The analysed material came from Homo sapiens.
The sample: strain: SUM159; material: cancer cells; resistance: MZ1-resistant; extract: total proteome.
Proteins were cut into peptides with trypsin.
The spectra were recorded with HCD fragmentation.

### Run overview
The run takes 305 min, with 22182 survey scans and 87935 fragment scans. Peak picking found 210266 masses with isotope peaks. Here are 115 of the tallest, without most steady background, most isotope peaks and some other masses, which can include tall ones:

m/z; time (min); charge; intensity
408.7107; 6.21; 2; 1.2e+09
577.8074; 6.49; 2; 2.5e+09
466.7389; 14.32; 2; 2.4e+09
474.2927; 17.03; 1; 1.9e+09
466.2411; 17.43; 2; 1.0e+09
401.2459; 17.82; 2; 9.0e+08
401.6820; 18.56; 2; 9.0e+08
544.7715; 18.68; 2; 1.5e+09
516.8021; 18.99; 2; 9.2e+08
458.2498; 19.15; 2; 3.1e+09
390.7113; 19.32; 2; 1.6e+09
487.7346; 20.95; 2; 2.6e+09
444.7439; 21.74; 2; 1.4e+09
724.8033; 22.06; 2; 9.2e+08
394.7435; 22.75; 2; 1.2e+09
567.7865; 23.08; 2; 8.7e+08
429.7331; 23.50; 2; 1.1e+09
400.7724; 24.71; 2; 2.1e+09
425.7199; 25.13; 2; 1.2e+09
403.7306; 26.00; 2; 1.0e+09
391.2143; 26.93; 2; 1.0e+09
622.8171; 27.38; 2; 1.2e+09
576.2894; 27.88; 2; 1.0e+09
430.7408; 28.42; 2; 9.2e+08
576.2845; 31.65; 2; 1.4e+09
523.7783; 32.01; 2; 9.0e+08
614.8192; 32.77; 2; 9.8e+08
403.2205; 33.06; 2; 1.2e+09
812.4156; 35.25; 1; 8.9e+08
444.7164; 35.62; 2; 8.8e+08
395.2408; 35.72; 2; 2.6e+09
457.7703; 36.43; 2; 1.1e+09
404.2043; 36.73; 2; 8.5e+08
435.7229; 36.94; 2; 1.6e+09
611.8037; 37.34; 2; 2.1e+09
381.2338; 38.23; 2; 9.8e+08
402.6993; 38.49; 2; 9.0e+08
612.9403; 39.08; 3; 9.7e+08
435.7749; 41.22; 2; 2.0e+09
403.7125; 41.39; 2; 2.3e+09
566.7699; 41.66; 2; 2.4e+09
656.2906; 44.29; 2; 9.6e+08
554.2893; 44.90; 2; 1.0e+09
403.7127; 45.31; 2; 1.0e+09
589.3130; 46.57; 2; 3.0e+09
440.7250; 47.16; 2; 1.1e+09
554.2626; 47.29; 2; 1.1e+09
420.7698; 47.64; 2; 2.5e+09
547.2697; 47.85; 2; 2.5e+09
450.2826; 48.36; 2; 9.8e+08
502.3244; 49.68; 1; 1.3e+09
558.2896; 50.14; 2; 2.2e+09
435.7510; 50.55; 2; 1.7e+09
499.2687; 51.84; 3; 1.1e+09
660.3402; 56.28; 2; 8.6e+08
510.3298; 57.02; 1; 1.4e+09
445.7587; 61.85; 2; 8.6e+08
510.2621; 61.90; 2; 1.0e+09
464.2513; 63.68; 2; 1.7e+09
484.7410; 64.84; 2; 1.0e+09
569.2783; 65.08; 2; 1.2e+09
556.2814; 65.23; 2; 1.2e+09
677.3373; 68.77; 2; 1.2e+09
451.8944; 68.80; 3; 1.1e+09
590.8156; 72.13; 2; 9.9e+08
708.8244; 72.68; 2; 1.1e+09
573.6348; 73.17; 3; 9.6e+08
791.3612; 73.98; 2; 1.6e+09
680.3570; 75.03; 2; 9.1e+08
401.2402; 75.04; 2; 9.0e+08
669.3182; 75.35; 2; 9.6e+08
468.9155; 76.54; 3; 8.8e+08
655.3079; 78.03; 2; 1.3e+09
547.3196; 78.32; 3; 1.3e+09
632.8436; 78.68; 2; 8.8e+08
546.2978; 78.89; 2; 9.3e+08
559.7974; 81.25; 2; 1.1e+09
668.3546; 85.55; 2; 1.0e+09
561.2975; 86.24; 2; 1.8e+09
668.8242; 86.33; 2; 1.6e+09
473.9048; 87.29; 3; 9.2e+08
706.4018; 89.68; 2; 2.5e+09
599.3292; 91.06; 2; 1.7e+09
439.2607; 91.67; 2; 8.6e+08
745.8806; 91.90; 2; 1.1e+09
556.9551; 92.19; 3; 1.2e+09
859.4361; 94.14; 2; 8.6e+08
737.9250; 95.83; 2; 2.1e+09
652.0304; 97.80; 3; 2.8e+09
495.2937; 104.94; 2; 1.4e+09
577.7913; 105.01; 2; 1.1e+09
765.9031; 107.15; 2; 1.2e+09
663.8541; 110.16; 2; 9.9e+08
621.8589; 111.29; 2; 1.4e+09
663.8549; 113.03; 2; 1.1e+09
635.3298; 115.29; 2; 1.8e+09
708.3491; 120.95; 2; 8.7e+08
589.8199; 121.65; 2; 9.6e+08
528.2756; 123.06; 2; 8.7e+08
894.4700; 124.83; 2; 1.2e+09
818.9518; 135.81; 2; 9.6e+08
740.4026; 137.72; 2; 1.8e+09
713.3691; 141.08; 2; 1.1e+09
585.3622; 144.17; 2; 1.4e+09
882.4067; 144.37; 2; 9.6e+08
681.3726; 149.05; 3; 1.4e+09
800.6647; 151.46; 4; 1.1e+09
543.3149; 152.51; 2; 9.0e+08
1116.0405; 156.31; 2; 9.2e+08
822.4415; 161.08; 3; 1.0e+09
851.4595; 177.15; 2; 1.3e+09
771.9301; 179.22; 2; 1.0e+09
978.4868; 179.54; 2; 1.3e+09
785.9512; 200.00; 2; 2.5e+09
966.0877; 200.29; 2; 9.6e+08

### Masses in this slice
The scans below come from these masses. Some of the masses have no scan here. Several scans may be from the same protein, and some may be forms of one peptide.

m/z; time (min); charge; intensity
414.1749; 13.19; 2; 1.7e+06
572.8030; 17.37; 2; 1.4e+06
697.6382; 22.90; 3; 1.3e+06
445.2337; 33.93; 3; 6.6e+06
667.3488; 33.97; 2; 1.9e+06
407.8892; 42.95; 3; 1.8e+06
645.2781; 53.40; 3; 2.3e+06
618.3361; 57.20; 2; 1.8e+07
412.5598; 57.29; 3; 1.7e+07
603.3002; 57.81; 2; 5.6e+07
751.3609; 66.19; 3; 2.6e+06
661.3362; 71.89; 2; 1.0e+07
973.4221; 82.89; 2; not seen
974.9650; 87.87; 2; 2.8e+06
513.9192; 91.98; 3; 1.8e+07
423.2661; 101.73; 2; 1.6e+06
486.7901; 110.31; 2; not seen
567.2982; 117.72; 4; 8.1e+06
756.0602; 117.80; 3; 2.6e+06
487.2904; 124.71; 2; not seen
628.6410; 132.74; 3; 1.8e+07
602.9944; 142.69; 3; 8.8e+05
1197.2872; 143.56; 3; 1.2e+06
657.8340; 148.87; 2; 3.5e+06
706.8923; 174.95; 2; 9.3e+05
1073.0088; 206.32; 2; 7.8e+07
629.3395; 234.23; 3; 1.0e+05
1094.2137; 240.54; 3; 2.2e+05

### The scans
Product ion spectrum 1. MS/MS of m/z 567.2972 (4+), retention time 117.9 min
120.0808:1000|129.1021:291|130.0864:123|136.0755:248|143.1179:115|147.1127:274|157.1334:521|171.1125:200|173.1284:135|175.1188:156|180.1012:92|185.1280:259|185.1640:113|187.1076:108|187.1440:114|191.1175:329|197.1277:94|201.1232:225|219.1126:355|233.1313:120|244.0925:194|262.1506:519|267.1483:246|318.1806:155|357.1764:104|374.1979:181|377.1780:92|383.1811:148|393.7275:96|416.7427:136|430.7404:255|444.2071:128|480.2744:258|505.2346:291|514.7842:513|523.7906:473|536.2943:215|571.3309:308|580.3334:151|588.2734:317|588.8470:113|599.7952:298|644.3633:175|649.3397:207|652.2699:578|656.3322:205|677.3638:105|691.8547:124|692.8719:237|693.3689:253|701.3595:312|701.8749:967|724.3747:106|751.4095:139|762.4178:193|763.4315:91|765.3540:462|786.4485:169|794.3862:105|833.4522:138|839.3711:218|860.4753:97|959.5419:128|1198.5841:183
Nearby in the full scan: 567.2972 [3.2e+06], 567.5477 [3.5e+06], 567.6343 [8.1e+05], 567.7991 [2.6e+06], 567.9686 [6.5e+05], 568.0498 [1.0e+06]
Peak identities: y1+ at 175.12 | y2+ at 262.15 | y3+ at 377.18 | y4+ at 505.23 | y5+ at 652.27 | y6+ at 765.35 | y6++ at 383.18 | b4+ at 536.29 | b6++ at 374.20 | b7+ at 860.48 | b7++ at 430.74 | b8+ at 959.54 | b8++ at 480.27 | b9++ at 523.79 | b10++ at 580.33 | b11++ at 644.36 | b12++ at 701.87 | b13++ at 751.41 | y5-CH4SO+ at 588.27 | y6-CH4SO+ at 701.36 | b3-H2O++ at 191.12 | b9-H2O++ at 514.78 | b10-H2O++ at 571.33 | b12-H2O++ at 692.87 | b12-NH3++ at 693.37 | int. SL-CO at 173.13 | int. VS at 187.11 | int. SL at 201.12 | int. QD at 244.09 | int. LQD at 357.18 | int. SLQD at 444.21
Match: ELRHPNIVSLQDVLM[Oxidation]QDSR
Match probability: 99%
Source protein: Cyclin-dependent kinase 1 (CDK1, P06493)

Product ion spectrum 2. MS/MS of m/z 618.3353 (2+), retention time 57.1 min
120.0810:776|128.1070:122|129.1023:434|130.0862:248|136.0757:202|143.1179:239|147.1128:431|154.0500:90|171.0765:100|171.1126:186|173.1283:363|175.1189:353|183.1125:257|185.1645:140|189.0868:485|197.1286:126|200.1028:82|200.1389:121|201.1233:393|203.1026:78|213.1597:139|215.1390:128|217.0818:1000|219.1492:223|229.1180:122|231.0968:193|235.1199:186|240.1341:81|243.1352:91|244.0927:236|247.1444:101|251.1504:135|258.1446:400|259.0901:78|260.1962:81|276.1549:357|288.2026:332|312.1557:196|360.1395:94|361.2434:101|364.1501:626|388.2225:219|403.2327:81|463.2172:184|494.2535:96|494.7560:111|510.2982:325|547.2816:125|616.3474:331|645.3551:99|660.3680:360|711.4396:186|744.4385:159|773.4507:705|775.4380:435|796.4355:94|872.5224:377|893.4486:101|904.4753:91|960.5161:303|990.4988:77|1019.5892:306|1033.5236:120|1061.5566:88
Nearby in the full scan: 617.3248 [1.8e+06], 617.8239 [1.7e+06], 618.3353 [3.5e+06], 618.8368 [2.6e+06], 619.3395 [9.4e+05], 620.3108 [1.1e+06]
Peak identities: y1+ at 147.11 | y2+ at 276.15 | y4+ at 547.28 | y5+ at 660.37 | y6+ at 773.45 | y7+ at 872.52 | y8+ at 1019.59 | y8++ at 510.30 | b2+ at 217.08 | b3+ at 364.15 | b4+ at 463.22 | b8+ at 960.52 | y1-H2O+ at 129.10 | y1-NH3+ at 130.09 | y2-H2O+ at 258.14 | a2+ at 189.09 | int. VI-CO at 185.16 | int. VI at 213.16 | int. FV-CO at 219.15 | int. FV at 247.14 | F immonium at 120.08
Match: SEFVILRDEK
Match probability: 99%
Source protein: Tyrosine--tRNA ligase, cytoplasmic (YARS1, P54577)

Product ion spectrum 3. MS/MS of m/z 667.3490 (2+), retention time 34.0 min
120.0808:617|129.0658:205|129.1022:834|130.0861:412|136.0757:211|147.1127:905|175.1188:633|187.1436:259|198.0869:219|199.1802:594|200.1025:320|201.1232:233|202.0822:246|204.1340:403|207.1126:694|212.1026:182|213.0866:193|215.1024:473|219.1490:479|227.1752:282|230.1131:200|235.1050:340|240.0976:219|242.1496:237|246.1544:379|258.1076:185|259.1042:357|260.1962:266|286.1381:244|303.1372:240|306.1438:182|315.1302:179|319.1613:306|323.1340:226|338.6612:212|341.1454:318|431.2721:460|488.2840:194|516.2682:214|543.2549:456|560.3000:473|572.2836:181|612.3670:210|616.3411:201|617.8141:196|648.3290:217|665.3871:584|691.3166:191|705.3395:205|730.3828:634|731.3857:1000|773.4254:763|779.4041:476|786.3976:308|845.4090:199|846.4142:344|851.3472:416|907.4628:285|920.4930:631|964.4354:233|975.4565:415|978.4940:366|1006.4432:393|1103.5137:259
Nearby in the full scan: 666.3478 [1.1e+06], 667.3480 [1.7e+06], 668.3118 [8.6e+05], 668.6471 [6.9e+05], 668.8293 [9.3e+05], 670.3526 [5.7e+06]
Peak identities: y1+ at 147.11 | y3+ at 431.27 | y7+ at 773.43 | y8+ at 920.49 | y10++ at 560.30 | y11++ at 617.81 | b2+ at 215.10 | b3+ at 286.14 | y1-H2O+ at 129.10 | y1-NH3+ at 130.09 | y9-NH3++ at 516.27 | b5-H2O+ at 543.25 | int. DAQ at 315.13 | F immonium at 120.08
Match: VDAQFGGIDQRK
Match probability: 99%
Source protein: Tyrosine--tRNA ligase, cytoplasmic (YARS1, P54577)
Probably co-isolated: SNGLIC[Carbamidomethyl]GGNGVC[Carbamidomethyl]K [z=2] - b2+ at 202.08 | b3+ at 259.10 | y7+ at 691.32 | y8+ at 851.35 | y9+ at 964.44

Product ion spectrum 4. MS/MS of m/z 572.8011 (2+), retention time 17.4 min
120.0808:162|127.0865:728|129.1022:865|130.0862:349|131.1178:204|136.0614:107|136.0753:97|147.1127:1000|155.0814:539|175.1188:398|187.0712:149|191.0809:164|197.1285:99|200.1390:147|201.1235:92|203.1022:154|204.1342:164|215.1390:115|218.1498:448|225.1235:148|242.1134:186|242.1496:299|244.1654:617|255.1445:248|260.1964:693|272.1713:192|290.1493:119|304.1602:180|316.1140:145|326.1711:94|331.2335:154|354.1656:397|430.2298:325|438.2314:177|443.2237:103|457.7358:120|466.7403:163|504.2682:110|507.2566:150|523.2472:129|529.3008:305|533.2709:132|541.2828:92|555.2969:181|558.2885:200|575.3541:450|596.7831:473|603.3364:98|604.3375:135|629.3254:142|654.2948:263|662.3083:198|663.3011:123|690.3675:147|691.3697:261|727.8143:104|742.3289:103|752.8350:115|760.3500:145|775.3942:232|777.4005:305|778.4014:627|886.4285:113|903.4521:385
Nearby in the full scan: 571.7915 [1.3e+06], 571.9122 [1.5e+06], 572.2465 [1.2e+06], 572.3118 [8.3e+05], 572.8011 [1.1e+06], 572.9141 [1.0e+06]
Peak identities: y1+ at 175.12 | y4+ at 533.27 | y5+ at 662.31 | y6+ at 775.39 | y7+ at 903.45 | b2+ at 242.15 | y7-NH3+ at 886.43 | y7-H2O++ at 443.22 | y8-H2O++ at 507.26 | b2-NH3+ at 225.12
Match: LQQLEEQTR
Match probability: 90%
Source protein: Bridging integrator 3 (BIN3, Q9NQY0)

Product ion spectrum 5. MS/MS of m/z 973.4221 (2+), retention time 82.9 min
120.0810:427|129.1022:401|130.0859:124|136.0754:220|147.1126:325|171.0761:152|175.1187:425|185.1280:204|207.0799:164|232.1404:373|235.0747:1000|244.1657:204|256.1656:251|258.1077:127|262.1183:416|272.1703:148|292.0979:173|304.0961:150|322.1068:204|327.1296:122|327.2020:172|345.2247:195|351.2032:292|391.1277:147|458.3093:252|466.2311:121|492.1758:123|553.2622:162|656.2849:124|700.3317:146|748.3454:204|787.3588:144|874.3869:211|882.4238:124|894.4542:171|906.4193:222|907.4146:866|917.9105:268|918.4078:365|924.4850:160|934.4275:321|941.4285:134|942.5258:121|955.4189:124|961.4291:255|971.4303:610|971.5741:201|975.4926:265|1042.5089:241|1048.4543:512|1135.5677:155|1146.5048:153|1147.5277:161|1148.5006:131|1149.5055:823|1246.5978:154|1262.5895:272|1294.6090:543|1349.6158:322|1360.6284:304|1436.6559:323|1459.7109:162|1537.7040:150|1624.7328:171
Peak identities: y1+ at 147.11 | y3+ at 351.20 | y4+ at 466.23 | y5+ at 553.26 | y6+ at 700.33 | y7+ at 787.36 | y8+ at 874.39 | y9+ at 961.43 | y10+ at 1048.45 | y11+ at 1149.51 | y12+ at 1262.59 | y13+ at 1349.62 | y14+ at 1436.66 | y15+ at 1537.70 | y16+ at 1624.73 | b2+ at 235.07 | b3+ at 322.11 | y1-H2O+ at 129.10 | y1-NH3+ at 130.09 | b2-CH4SO+ at 171.08 | b3-CH4SO+ at 258.11 | b3-H2O+ at 304.10 | b4-H2O+ at 391.13 | b5-H2O+ at 492.18 | a2+ at 207.08 | F immonium at 120.08
Match: M[Oxidation]SSSTSSLTSSSSFSDGFK
Match probability: 99%
Source protein: Protein TANC1 (TANC1, Q9C0D5)

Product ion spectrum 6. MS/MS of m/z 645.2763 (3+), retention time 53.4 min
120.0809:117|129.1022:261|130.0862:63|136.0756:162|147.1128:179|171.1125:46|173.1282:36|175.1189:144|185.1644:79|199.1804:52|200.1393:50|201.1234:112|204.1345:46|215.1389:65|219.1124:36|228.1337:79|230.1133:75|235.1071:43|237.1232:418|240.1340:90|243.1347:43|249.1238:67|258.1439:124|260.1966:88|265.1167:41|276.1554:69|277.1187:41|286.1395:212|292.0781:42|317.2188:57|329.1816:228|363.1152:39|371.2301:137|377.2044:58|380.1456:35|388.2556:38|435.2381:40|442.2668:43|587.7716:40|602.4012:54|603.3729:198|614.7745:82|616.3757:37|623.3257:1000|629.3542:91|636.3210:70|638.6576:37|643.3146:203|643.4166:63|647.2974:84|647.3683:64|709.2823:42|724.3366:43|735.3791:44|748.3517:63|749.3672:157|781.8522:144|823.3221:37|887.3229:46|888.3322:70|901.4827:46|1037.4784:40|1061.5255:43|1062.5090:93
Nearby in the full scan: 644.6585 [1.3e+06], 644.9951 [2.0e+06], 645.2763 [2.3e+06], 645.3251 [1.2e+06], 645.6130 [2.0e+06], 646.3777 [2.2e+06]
Peak identities: y1+ at 147.11 | y2+ at 276.16 | y3+ at 377.20 | b2+ at 277.12 | y1-H2O+ at 129.10 | y1-NH3+ at 130.09 | y2-H2O+ at 258.14 | a2+ at 249.12 | F immonium at 120.08 | Y immonium at 136.08
Match: EFVTGM[Oxidation]SGM[Oxidation]YHGDLTEK
Match probability: 90%
Source protein: TBC1 domain family member 9B (TBC1D9B, Q66K14)

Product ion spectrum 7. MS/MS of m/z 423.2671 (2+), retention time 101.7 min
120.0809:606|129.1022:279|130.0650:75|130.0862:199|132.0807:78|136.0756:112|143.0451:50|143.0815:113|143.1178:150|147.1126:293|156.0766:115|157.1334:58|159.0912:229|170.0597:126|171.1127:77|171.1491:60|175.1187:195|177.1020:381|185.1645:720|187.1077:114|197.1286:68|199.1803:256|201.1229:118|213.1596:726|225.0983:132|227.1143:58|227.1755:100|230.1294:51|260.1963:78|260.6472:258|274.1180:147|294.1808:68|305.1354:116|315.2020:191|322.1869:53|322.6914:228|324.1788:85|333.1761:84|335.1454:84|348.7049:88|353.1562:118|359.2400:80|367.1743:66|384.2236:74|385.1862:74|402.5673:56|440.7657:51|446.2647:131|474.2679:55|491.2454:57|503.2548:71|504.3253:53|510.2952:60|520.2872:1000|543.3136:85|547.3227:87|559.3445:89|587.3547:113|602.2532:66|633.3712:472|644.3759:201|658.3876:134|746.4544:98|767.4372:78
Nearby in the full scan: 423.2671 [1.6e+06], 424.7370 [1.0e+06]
Peak identities: y1+ at 175.12 | y4+ at 520.29 | y4++ at 260.65 | y5+ at 633.37 | y6+ at 746.45 | b2+ at 213.16 | a2+ at 185.16 | F immonium at 120.08
Match: VLLPFTR
Match probability: 95%
Source protein: Nuclear pore membrane glycoprotein 210 (NUP210, Q8TEM1)

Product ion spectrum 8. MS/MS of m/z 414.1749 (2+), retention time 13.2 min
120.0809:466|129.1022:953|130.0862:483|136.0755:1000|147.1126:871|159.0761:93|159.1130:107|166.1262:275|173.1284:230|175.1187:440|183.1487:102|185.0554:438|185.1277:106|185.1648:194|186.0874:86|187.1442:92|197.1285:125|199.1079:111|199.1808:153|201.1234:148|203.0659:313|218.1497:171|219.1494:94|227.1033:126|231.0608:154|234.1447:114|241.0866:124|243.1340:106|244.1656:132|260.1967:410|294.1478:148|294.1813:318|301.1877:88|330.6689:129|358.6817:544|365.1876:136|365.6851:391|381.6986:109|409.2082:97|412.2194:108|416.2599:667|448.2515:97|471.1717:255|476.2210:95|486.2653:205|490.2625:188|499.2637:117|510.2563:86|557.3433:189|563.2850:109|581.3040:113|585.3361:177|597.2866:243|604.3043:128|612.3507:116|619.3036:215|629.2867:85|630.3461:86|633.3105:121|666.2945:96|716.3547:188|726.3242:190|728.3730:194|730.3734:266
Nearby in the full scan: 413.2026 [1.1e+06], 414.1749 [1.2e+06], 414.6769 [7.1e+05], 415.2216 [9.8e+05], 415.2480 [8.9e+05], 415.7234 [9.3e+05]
Peak identities: y1+ at 147.11 | y2+ at 294.18 | y3+ at 409.21 | y4+ at 510.26 | y5+ at 597.29 | b2+ at 231.06 | y1-H2O+ at 129.10 | y1-NH3+ at 130.09 | a2+ at 203.07 | F immonium at 120.08
Match: DDSTDFK
Match probability: 99%
Source protein: Protein phosphatase 1 regulatory subunit 12A (PPP1R12A, O14974)

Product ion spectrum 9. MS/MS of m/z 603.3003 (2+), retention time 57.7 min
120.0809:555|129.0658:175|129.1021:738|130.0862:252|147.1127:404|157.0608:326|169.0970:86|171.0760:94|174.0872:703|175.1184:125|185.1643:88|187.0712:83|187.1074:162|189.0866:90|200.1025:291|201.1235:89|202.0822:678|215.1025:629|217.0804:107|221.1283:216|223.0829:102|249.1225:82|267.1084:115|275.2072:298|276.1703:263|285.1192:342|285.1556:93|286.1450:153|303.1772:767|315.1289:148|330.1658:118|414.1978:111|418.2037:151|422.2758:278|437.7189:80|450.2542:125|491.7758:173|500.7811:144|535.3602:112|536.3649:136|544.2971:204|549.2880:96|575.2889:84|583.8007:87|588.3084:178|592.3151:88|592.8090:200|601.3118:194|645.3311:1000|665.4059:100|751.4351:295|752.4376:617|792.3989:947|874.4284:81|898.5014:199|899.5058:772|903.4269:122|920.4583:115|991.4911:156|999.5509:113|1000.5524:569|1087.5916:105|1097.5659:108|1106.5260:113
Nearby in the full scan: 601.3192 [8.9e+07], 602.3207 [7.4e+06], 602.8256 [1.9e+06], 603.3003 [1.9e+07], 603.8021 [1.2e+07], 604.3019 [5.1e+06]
Compared with scan 3, this peptide measures about 128.10 Da lighter. Recurring here: scan 3's b2+. Shifted by that mass: that scan's y3+ to 303.18 (y2+ here), y7+ to 645.33 (y6+ here), y8+ to 792.40 (y7+ here).
Peak identities: y1+ at 175.12 | y2+ at 303.18 | y3+ at 418.20 | y5+ at 588.31 | y6+ at 645.33 | y7+ at 792.40 | y8+ at 920.46 | y9+ at 991.49 | y10+ at 1106.53 | b2+ at 215.10 | b4+ at 414.20 | b9+ at 903.43 | a2+ at 187.11 | int. DAQ at 315.13 | F immonium at 120.08
Match: VDAQFGGIDQR
Match probability: 99%
Source protein: Tyrosine--tRNA ligase, cytoplasmic (YARS1, P54577)

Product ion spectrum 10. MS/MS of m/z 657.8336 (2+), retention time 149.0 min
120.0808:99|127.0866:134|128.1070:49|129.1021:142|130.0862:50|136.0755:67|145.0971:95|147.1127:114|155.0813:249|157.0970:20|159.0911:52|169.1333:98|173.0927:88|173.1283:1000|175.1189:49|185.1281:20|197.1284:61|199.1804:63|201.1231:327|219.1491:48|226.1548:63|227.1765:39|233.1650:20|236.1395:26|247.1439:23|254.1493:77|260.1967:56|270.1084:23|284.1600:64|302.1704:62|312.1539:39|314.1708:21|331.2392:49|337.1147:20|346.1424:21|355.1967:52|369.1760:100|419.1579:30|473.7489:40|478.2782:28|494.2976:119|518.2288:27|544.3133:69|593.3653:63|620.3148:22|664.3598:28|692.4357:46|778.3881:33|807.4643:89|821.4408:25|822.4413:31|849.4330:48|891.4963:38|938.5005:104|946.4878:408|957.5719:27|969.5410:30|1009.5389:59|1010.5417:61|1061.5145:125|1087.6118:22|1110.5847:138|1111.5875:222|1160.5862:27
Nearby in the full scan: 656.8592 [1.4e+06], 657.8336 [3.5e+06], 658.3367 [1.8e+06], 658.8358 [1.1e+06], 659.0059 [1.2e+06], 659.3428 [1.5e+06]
Peak identities: y1+ at 175.12 | y4+ at 478.28 | y5+ at 664.36 | y7+ at 849.43 | y8+ at 946.49 | y8++ at 473.75 | y9+ at 1061.51 | y10+ at 1160.59 | b2+ at 155.08 | b3+ at 254.15 | b4+ at 369.18 | y11-H2O++ at 620.31 | b3-H2O+ at 236.14 | a2+ at 127.09 | a3+ at 226.15 | int. PVD at 312.15 | F immonium at 120.08 | W immonium at 159.09
Match: GPVDPANWFGVR
Match probability: 99%
Source protein: Piezo-type mechanosensitive ion channel component 1 (PIEZO1, Q92508)

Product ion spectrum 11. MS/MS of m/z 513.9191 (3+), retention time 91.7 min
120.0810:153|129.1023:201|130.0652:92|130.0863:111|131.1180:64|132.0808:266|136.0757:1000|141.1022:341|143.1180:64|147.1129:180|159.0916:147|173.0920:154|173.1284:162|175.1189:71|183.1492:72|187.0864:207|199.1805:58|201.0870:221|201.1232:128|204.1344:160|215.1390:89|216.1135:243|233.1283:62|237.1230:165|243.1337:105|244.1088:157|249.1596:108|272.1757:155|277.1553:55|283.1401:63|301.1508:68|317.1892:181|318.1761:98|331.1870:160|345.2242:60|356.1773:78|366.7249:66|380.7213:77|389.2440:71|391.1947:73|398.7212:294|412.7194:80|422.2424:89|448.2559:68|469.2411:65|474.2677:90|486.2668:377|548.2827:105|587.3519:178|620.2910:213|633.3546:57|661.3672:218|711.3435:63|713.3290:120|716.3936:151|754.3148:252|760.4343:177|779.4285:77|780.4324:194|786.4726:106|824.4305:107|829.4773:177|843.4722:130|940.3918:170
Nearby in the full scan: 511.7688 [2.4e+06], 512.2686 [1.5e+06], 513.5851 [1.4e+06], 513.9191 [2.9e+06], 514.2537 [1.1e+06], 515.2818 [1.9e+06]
Peak identities: y1+ at 147.11 | y2+ at 204.13 | y3+ at 318.18 | y5+ at 486.27 | y6++ at 301.15 | y11++ at 620.29 | y12++ at 713.33 | y1-H2O+ at 129.10 | y1-NH3+ at 130.09 | y5-NH3+ at 469.24 | a2+ at 272.18 | int. PAN at 283.14 | F immonium at 120.08 | Y immonium at 136.08 | W immonium at 159.09
Match: LWGDRYFDPANGK isolated at M+1
Match probability: 90%
Source protein: Elongation factor 2 (EEF2, P13639)

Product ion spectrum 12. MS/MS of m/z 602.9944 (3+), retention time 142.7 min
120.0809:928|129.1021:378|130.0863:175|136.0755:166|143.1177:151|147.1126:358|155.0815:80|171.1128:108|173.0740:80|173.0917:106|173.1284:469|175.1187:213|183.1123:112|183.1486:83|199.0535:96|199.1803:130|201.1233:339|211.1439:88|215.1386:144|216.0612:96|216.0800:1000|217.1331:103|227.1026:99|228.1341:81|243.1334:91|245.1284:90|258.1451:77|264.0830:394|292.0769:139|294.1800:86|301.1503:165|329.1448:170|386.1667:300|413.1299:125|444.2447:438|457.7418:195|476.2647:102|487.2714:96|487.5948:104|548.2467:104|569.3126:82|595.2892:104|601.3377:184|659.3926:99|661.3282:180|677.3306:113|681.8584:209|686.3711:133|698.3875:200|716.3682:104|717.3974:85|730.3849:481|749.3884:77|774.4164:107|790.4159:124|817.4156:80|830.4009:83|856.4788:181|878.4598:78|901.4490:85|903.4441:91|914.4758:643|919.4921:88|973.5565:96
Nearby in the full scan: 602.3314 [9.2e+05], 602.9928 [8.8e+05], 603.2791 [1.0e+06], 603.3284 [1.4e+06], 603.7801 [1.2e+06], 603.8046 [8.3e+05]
Peak identities: y1+ at 147.11 | y5+ at 601.34 | y8+ at 973.56 | y11++ at 681.86 | y12++ at 730.38 | b2+ at 201.12 | y1-H2O+ at 129.10 | y1-NH3+ at 130.09 | y12-CH4SO++ at 698.39 | b2-H2O+ at 183.11 | a2+ at 173.13 | F immonium at 120.08 | Y immonium at 136.08
Match: ISFPPEYPFKPPM[Oxidation]IK
Match probability: 90%
Source protein: Ubiquitin/ISG15-conjugating enzyme E2 L6 (UBE2L6, O14933)

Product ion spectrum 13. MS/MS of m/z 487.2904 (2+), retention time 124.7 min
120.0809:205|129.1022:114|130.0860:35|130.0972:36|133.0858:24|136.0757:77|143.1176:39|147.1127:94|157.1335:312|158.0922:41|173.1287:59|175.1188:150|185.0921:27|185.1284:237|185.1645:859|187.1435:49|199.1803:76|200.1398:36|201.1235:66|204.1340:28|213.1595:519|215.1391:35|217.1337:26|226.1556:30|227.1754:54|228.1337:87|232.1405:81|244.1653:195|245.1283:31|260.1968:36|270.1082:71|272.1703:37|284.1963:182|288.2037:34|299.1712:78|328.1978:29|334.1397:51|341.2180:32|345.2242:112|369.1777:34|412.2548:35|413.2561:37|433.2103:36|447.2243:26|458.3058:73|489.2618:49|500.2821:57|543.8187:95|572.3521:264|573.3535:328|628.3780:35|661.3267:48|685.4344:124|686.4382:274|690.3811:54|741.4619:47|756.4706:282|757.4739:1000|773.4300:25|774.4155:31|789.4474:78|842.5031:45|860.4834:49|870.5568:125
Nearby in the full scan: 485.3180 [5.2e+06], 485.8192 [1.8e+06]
Peak identities: y1+ at 147.11 | y2+ at 244.17 | y6+ at 690.38 | y7+ at 789.45 | y8+ at 860.48 | b2+ at 185.13 | b3+ at 284.20 | y1-H2O+ at 129.10 | y1-NH3+ at 130.09 | y2-H2O+ at 226.16 | a2+ at 157.13 | F immonium at 120.08
Match: LAVDFALPK
Match probability: 99%
Source protein: Mesoderm induction early response protein 2 (MIER2, Q8N344)

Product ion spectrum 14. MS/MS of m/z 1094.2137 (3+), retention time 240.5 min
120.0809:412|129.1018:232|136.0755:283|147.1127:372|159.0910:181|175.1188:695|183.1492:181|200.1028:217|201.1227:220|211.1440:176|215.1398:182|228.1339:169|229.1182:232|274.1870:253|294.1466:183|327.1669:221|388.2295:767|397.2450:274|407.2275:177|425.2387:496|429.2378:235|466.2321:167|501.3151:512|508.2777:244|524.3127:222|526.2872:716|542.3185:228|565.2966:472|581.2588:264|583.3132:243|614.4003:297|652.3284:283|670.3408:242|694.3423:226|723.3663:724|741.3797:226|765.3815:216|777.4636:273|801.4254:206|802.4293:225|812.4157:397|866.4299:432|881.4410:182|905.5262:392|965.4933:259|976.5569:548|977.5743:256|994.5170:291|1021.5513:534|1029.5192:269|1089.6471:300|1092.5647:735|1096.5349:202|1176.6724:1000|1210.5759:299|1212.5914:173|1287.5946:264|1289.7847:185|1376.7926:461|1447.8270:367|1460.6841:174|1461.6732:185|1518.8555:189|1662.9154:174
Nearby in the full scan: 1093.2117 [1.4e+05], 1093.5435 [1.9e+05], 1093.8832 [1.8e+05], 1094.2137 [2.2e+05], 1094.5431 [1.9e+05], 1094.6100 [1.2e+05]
Peak identities: y1+ at 147.11 | y2+ at 294.15 | y4+ at 466.23 | y5+ at 581.26 | y6+ at 694.34 | y7+ at 765.38 | y8+ at 866.43 | y9+ at 965.49 | y10+ at 1096.53 | y11+ at 1210.58 | b2+ at 201.12 | b4+ at 429.24 | b5+ at 542.32 | y1-H2O+ at 129.10 | y8-CH4SO+ at 802.43 | b5-H2O+ at 524.31
Match: ISLDLLSNPLC[Carbamidomethyl]EQDQDLLNMVTALDTAM[Oxidation]K isolated at M+3
Match probability: 80%
Competing matches: something unlisted (prob. 20%)
Source protein: Bridging integrator 3 (BIN3, Q9NQY0), if the peptide is right

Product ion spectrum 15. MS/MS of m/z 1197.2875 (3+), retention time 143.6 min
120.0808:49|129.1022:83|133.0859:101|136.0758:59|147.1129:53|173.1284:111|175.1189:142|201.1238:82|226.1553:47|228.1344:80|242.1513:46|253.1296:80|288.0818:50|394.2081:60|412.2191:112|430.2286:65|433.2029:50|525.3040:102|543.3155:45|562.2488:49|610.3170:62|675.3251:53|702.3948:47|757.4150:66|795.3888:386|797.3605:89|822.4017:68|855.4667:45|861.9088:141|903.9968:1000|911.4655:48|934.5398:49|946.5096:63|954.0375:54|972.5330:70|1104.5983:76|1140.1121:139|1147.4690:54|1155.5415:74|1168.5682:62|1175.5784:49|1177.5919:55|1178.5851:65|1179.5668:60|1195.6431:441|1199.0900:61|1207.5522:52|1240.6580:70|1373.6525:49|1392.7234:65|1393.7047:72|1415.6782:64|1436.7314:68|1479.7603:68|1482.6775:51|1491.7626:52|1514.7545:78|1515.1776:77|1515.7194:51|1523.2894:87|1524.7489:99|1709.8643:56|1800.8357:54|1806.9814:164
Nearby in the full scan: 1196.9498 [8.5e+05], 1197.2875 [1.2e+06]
Peak identities: y1+ at 175.12 | y9+ at 972.53 | y15++ at 757.42 | y17++ at 855.47 | y18+ at 1806.98 | y18++ at 904.00 | y22++ at 1104.60 | y23++ at 1140.11 | y28++ at 1392.72 | y30++ at 1479.76 | y31++ at 1523.29 | b2+ at 201.12 | b5+ at 430.23 | b6+ at 543.32 | y31-NH3++ at 1514.75 | b5-H2O+ at 412.22 | b6-H2O+ at 525.30 | a2+ at 173.13 | int. PK at 226.16
Match: TVGTALSSSGM[Oxidation]TSIATNSVPPVSSAAPKPTSWAAIAR isolated at M+2
Match probability: 90%
Source protein: YTH domain-containing family protein 3 (YTHDF3, Q7Z739)

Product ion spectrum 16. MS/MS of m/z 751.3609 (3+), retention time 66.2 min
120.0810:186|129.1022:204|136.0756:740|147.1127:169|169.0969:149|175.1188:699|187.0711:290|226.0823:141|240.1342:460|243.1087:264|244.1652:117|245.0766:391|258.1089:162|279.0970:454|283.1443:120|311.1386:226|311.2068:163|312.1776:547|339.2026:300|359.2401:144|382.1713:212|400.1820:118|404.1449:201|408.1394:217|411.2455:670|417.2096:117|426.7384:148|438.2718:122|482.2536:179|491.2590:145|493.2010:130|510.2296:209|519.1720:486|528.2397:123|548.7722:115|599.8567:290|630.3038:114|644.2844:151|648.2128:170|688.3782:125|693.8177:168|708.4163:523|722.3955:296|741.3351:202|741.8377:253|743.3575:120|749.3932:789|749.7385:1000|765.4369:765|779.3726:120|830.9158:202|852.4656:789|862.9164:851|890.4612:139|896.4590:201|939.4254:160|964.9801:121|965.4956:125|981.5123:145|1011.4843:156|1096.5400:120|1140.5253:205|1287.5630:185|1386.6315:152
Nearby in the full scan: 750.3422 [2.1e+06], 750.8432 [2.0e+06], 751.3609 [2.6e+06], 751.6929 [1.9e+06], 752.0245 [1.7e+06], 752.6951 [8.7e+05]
Peak identities: y1+ at 175.12 | y3+ at 359.24 | y6+ at 722.40 | y8+ at 896.46 | y9+ at 1011.48 | y10+ at 1140.53 | y11+ at 1287.56 | y11++ at 644.28 | y12+ at 1386.63 | y12++ at 693.82 | y13++ at 743.36 | y16++ at 862.92 | b2+ at 187.07 | b4+ at 400.18 | b5+ at 528.24 | b10+ at 965.50 | y16-CH4SO++ at 830.92 | b4-H2O+ at 382.17 | b5-H2O+ at 510.23 | int. PAA at 240.13 | int. PAAV at 339.20 | int. PAAVV at 438.27
Match: EGVNQPAAVVM[Oxidation]EDSSPHEALR
Match probability: 99%
Source protein: Leucine zipper protein 1 (LUZP1, Q86V48)

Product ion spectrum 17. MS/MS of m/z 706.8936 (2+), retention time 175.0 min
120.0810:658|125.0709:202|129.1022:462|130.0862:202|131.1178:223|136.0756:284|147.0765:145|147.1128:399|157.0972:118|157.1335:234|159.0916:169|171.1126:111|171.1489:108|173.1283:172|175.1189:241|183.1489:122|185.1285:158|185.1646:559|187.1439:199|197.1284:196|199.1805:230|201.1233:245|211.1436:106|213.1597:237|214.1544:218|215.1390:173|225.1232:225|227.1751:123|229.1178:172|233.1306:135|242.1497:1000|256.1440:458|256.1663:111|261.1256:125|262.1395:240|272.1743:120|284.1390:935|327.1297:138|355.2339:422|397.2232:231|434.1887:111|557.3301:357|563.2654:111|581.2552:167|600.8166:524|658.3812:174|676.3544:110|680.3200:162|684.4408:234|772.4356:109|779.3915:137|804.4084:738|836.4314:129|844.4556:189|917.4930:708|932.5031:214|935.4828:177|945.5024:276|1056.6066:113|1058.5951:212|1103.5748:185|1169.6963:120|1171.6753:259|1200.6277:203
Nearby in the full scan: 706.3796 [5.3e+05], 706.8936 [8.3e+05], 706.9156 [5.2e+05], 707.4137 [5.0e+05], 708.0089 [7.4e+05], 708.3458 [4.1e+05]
Peak identities: y1+ at 147.11 | y5+ at 563.27 | y6+ at 676.35 | y8+ at 804.41 | y9+ at 917.49 | y10+ at 1103.57 | y11+ at 1200.63 | y11++ at 600.82 | b2+ at 213.16 | y1-H2O+ at 129.10 | y1-NH3+ at 130.09 | a2+ at 185.16 | int. LPW at 397.22 | W immonium at 159.09
Match: VLPWLGAIDDSVK
Match probability: 99%
Source protein: TATA-binding protein-associated factor 172 (BTAF1, O14981)
Probably co-isolated: QLLDSGLPSLLVR [z=2] - y1+ at 175.12 | b2+ at 242.15 | b3+ at 355.23 | y6+ at 684.44 | y10+ at 1056.61 | y11+ at 1169.70

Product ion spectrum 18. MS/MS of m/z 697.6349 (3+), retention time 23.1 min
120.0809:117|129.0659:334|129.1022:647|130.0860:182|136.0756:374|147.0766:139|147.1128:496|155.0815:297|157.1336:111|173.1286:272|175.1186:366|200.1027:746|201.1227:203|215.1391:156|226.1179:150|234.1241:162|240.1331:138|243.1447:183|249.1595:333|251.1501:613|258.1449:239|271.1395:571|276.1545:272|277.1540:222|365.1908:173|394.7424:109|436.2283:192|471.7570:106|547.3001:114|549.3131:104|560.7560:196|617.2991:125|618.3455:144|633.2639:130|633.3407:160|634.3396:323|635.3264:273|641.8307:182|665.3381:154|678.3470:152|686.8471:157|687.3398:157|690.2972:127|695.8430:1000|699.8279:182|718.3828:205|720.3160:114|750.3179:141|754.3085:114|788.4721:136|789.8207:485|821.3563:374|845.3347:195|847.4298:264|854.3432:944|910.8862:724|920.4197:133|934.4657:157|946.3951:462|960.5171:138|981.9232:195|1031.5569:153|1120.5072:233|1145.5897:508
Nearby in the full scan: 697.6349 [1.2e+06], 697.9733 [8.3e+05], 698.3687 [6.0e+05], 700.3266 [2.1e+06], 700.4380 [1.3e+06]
Peak identities: y1+ at 147.11 | y2+ at 276.15 | y12++ at 754.31 | y13++ at 789.82 | y14++ at 854.34 | y15++ at 910.89 | y17++ at 981.92 | b2+ at 129.07 | b3+ at 200.10 | b4+ at 271.14 | y1-H2O+ at 129.10 | y1-NH3+ at 130.09 | y2-H2O+ at 258.14 | y14-H2O++ at 845.33 | a4+ at 243.14
Match: GAAAIEAEDREEEEGEEEK
Match probability: 90%
Source protein: Piezo-type mechanosensitive ion channel component 1 (PIEZO1, Q92508)
Probably co-isolated: LHNAIEGGTQLSR [z=2] - y1+ at 175.12 | b2+ at 251.15 | b3+ at 365.19 | b4+ at 436.23 | b5+ at 549.31 | y7+ at 718.38 | y8+ at 847.43 | y11+ at 1145.59

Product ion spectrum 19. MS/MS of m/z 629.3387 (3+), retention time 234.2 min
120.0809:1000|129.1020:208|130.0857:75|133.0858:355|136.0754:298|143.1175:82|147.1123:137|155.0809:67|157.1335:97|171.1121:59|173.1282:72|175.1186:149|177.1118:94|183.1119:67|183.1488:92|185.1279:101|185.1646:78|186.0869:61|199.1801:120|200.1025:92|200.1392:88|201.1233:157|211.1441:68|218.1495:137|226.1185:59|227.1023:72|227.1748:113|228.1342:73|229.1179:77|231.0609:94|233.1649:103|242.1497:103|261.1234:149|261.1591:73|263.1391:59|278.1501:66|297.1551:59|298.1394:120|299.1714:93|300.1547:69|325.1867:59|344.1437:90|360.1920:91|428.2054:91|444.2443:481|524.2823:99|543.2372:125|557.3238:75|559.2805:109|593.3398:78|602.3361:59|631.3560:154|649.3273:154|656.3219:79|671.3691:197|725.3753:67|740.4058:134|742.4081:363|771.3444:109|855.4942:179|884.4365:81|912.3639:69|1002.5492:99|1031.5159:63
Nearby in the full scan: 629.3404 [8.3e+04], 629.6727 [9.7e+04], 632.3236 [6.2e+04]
Peak identities: y1+ at 147.11 | y2+ at 218.15 | y4+ at 444.24 | y5+ at 557.32 | y6+ at 671.37 | y7+ at 742.41 | y8+ at 855.49 | y9+ at 1002.55 | b2+ at 231.06 | b3+ at 344.14 | b5+ at 543.24 | b6+ at 656.32 | b7+ at 771.34 | b8+ at 884.44 | b9+ at 1031.52 | y1-H2O+ at 129.10 | y1-NH3+ at 130.09 | y2-H2O+ at 200.14 | y2-NH3+ at 201.12 | y7-NH3+ at 725.38 | int. AL-CO at 157.13 | int. LP-CO at 183.15 | int. AL at 185.13 | int. AN at 186.09 | int. QA at 200.10 | int. LP at 211.14 | int. PE at 227.10 | int. NL at 228.13 | int. DI at 229.12 | int. IF-CO at 233.16 | int. IQ at 242.15 | int. IF at 261.16 | int. PEA at 298.14 | int. LAN at 299.17 | int. ALD at 300.15 | int. NLP at 325.19 | F immonium at 120.08
Match: DDIQALDIFLANLPEAK
Match probability: 99%
Source protein: E3 ubiquitin-protein ligase RNF213 (RNF213, Q63HN8)

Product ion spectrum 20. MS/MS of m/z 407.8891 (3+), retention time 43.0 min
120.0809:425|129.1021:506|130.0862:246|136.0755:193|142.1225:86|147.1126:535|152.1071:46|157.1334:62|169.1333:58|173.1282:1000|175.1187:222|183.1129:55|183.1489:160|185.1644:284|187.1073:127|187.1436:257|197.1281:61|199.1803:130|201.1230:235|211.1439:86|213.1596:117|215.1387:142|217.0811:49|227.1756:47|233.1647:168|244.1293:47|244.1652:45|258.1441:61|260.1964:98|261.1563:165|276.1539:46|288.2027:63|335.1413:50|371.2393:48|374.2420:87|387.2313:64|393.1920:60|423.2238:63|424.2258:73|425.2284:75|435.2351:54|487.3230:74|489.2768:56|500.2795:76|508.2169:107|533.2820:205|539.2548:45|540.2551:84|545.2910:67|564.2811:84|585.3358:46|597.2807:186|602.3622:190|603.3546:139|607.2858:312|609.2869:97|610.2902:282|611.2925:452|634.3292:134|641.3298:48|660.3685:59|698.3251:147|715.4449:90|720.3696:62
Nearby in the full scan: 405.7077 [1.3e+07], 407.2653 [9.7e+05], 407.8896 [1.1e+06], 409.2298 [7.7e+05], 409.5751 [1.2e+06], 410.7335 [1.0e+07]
Peak identities: -
Match: no peptide assigned

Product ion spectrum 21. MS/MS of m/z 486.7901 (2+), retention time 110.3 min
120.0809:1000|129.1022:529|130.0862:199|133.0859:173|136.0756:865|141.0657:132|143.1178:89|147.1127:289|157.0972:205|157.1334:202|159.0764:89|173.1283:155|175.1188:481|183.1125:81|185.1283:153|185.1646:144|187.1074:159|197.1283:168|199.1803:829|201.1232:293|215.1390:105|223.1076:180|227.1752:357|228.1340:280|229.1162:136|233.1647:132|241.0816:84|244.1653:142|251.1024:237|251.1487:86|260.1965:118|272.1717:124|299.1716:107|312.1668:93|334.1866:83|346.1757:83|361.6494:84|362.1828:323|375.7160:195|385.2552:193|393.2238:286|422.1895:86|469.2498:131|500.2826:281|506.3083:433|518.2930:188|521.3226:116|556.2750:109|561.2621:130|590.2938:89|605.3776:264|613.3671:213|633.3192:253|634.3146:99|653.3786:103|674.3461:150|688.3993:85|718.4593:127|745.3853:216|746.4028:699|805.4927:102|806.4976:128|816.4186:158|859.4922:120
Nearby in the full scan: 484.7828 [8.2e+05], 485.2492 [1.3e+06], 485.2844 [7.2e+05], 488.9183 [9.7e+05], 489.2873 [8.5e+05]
Peak identities: y1+ at 175.12 | y4+ at 518.29 | y5+ at 633.32 | y6+ at 746.40 | y7+ at 859.49 | b2+ at 227.18 | y4-H2O+ at 500.28 | a2+ at 199.18
Match: LLLDEITR
Match probability: 99%
Source protein: E3 ubiquitin-protein ligase RNF213 (RNF213, Q63HN8)

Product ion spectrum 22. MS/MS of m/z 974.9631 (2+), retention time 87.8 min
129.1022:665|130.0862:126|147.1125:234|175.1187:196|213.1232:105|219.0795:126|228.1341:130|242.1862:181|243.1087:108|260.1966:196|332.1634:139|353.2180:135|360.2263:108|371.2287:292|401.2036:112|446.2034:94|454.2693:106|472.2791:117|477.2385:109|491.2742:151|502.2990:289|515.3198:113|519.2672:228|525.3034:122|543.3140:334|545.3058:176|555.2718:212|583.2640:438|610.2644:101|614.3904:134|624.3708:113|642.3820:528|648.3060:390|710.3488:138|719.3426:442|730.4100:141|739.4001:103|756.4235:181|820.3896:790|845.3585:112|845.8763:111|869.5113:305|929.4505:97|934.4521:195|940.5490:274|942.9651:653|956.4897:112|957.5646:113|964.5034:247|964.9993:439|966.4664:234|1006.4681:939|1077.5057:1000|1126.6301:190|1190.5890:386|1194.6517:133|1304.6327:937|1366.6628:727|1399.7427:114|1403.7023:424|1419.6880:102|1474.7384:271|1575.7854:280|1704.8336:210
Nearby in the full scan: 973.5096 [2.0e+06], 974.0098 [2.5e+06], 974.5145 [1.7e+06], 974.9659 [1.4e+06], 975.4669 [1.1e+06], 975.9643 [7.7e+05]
Peak identities: y1+ at 147.11 | y2+ at 260.20 | y4+ at 502.30 | y6+ at 730.41 | y11+ at 1366.66 | b2+ at 219.08 | b3+ at 332.16 | b4+ at 446.20 | b5+ at 583.26 | b10++ at 610.26 | y1-H2O+ at 129.10 | y1-NH3+ at 130.09 | y2-H2O+ at 242.19 | y3-NH3+ at 371.23 | b5-CH4SO+ at 519.27 | a5+ at 555.27 | p-CH4SO++ at 942.97
Match: M[Oxidation]ALNHPYFNDLDNQIK
Match probability: 99%
Source protein: Cyclin-dependent kinase 1 (CDK1, P06493)

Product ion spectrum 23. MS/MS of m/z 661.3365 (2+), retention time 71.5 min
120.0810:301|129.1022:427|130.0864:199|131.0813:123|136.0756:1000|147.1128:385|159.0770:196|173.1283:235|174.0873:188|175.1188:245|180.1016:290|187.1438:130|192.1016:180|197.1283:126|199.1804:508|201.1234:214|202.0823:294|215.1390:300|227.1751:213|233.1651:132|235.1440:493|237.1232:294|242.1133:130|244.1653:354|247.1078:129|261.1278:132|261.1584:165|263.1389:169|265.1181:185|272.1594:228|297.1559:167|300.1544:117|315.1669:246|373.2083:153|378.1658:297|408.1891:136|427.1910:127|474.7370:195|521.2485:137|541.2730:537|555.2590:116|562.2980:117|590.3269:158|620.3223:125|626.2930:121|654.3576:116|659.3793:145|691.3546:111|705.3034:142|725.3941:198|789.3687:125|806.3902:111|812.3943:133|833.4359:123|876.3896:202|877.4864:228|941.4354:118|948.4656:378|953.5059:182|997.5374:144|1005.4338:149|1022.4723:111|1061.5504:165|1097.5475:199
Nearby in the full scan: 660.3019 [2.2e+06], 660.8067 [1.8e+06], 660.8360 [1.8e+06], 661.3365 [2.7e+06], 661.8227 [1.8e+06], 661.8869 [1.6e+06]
Peak identities: -
Match: not identified

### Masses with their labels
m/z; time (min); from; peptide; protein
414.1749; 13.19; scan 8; DDSTDFK; PPP1R12A
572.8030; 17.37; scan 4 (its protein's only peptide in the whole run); LQQLEEQTR; BIN3 (rests on one peptide)
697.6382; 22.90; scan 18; GAAAIEAEDREEEEGEEEK; PIEZO1
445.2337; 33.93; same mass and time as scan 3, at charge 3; VDAQFGGIDQRK; YARS1
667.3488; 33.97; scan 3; VDAQFGGIDQRK; YARS1
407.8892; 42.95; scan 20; not assigned; -
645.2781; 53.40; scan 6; EFVTGM[Oxidation]SGM[Oxidation]YHGDLTEK; TBC1D9B
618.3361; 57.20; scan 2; SEFVILRDEK; YARS1
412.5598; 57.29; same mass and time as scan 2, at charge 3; SEFVILRDEK; YARS1
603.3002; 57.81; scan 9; VDAQFGGIDQR; YARS1
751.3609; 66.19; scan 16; EGVNQPAAVVM[Oxidation]EDSSPHEALR; LUZP1
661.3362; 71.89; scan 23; not assigned; -
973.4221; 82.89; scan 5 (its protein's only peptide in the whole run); M[Oxidation]SSSTSSLTSSSSFSDGFK; TANC1 (rests on one peptide)
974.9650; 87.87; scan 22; M[Oxidation]ALNHPYFNDLDNQIK; CDK1
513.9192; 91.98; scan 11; LWGDRYFDPANGK isolated at M+1; EEF2
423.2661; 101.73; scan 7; VLLPFTR; NUP210
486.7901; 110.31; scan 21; LLLDEITR; RNF213
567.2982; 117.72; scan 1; ELRHPNIVSLQDVLM[Oxidation]QDSR; CDK1
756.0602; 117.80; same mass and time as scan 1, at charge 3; ELRHPNIVSLQDVLM[Oxidation]QDSR; CDK1
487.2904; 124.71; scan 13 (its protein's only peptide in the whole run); LAVDFALPK; MIER2 (rests on one peptide)
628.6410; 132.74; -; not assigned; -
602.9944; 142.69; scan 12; ISFPPEYPFKPPM[Oxidation]IK; UBE2L6
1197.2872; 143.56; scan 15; TVGTALSSSGM[Oxidation]TSIATNSVPPVSSAAPKPTSWAAIAR isolated at M+2; YTHDF3
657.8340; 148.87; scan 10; GPVDPANWFGVR; PIEZO1
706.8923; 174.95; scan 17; VLPWLGAIDDSVK; BTAF1
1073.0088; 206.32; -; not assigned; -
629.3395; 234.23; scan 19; DDIQALDIFLANLPEAK; RNF213
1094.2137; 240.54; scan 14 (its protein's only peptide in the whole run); ISLDLLSNPLC[Carbamidomethyl]EQDQDLLNMVTALDTAM[Oxidation]K isolated at M+3 (uncertain); BIN3, if the peptide is right (rests on one peptide)

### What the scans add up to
- Scans 1 and 22: 2 peptides of Cyclin-dependent kinase 1 (CDK1, P06493). These scans cover residues 57-75 and 280-295 of its 297 residues.
- Scans 2, 3 and 9: 3 peptides of Tyrosine--tRNA ligase, cytoplasmic (YARS1, P54577). These scans cover residues 179-190 and 273-282 of its 528 residues.
- Scans 10 and 18: 2 peptides of Piezo-type mechanosensitive ion channel component 1 (PIEZO1, Q92508). These scans cover residues 909-920 and 1885-1903 of its 2521 residues.
- Scans 19 and 21: 2 peptides of E3 ubiquitin-protein ligase RNF213 (RNF213, Q63HN8). These scans cover residues 2720-2727 and 2991-3007 of its 5207 residues.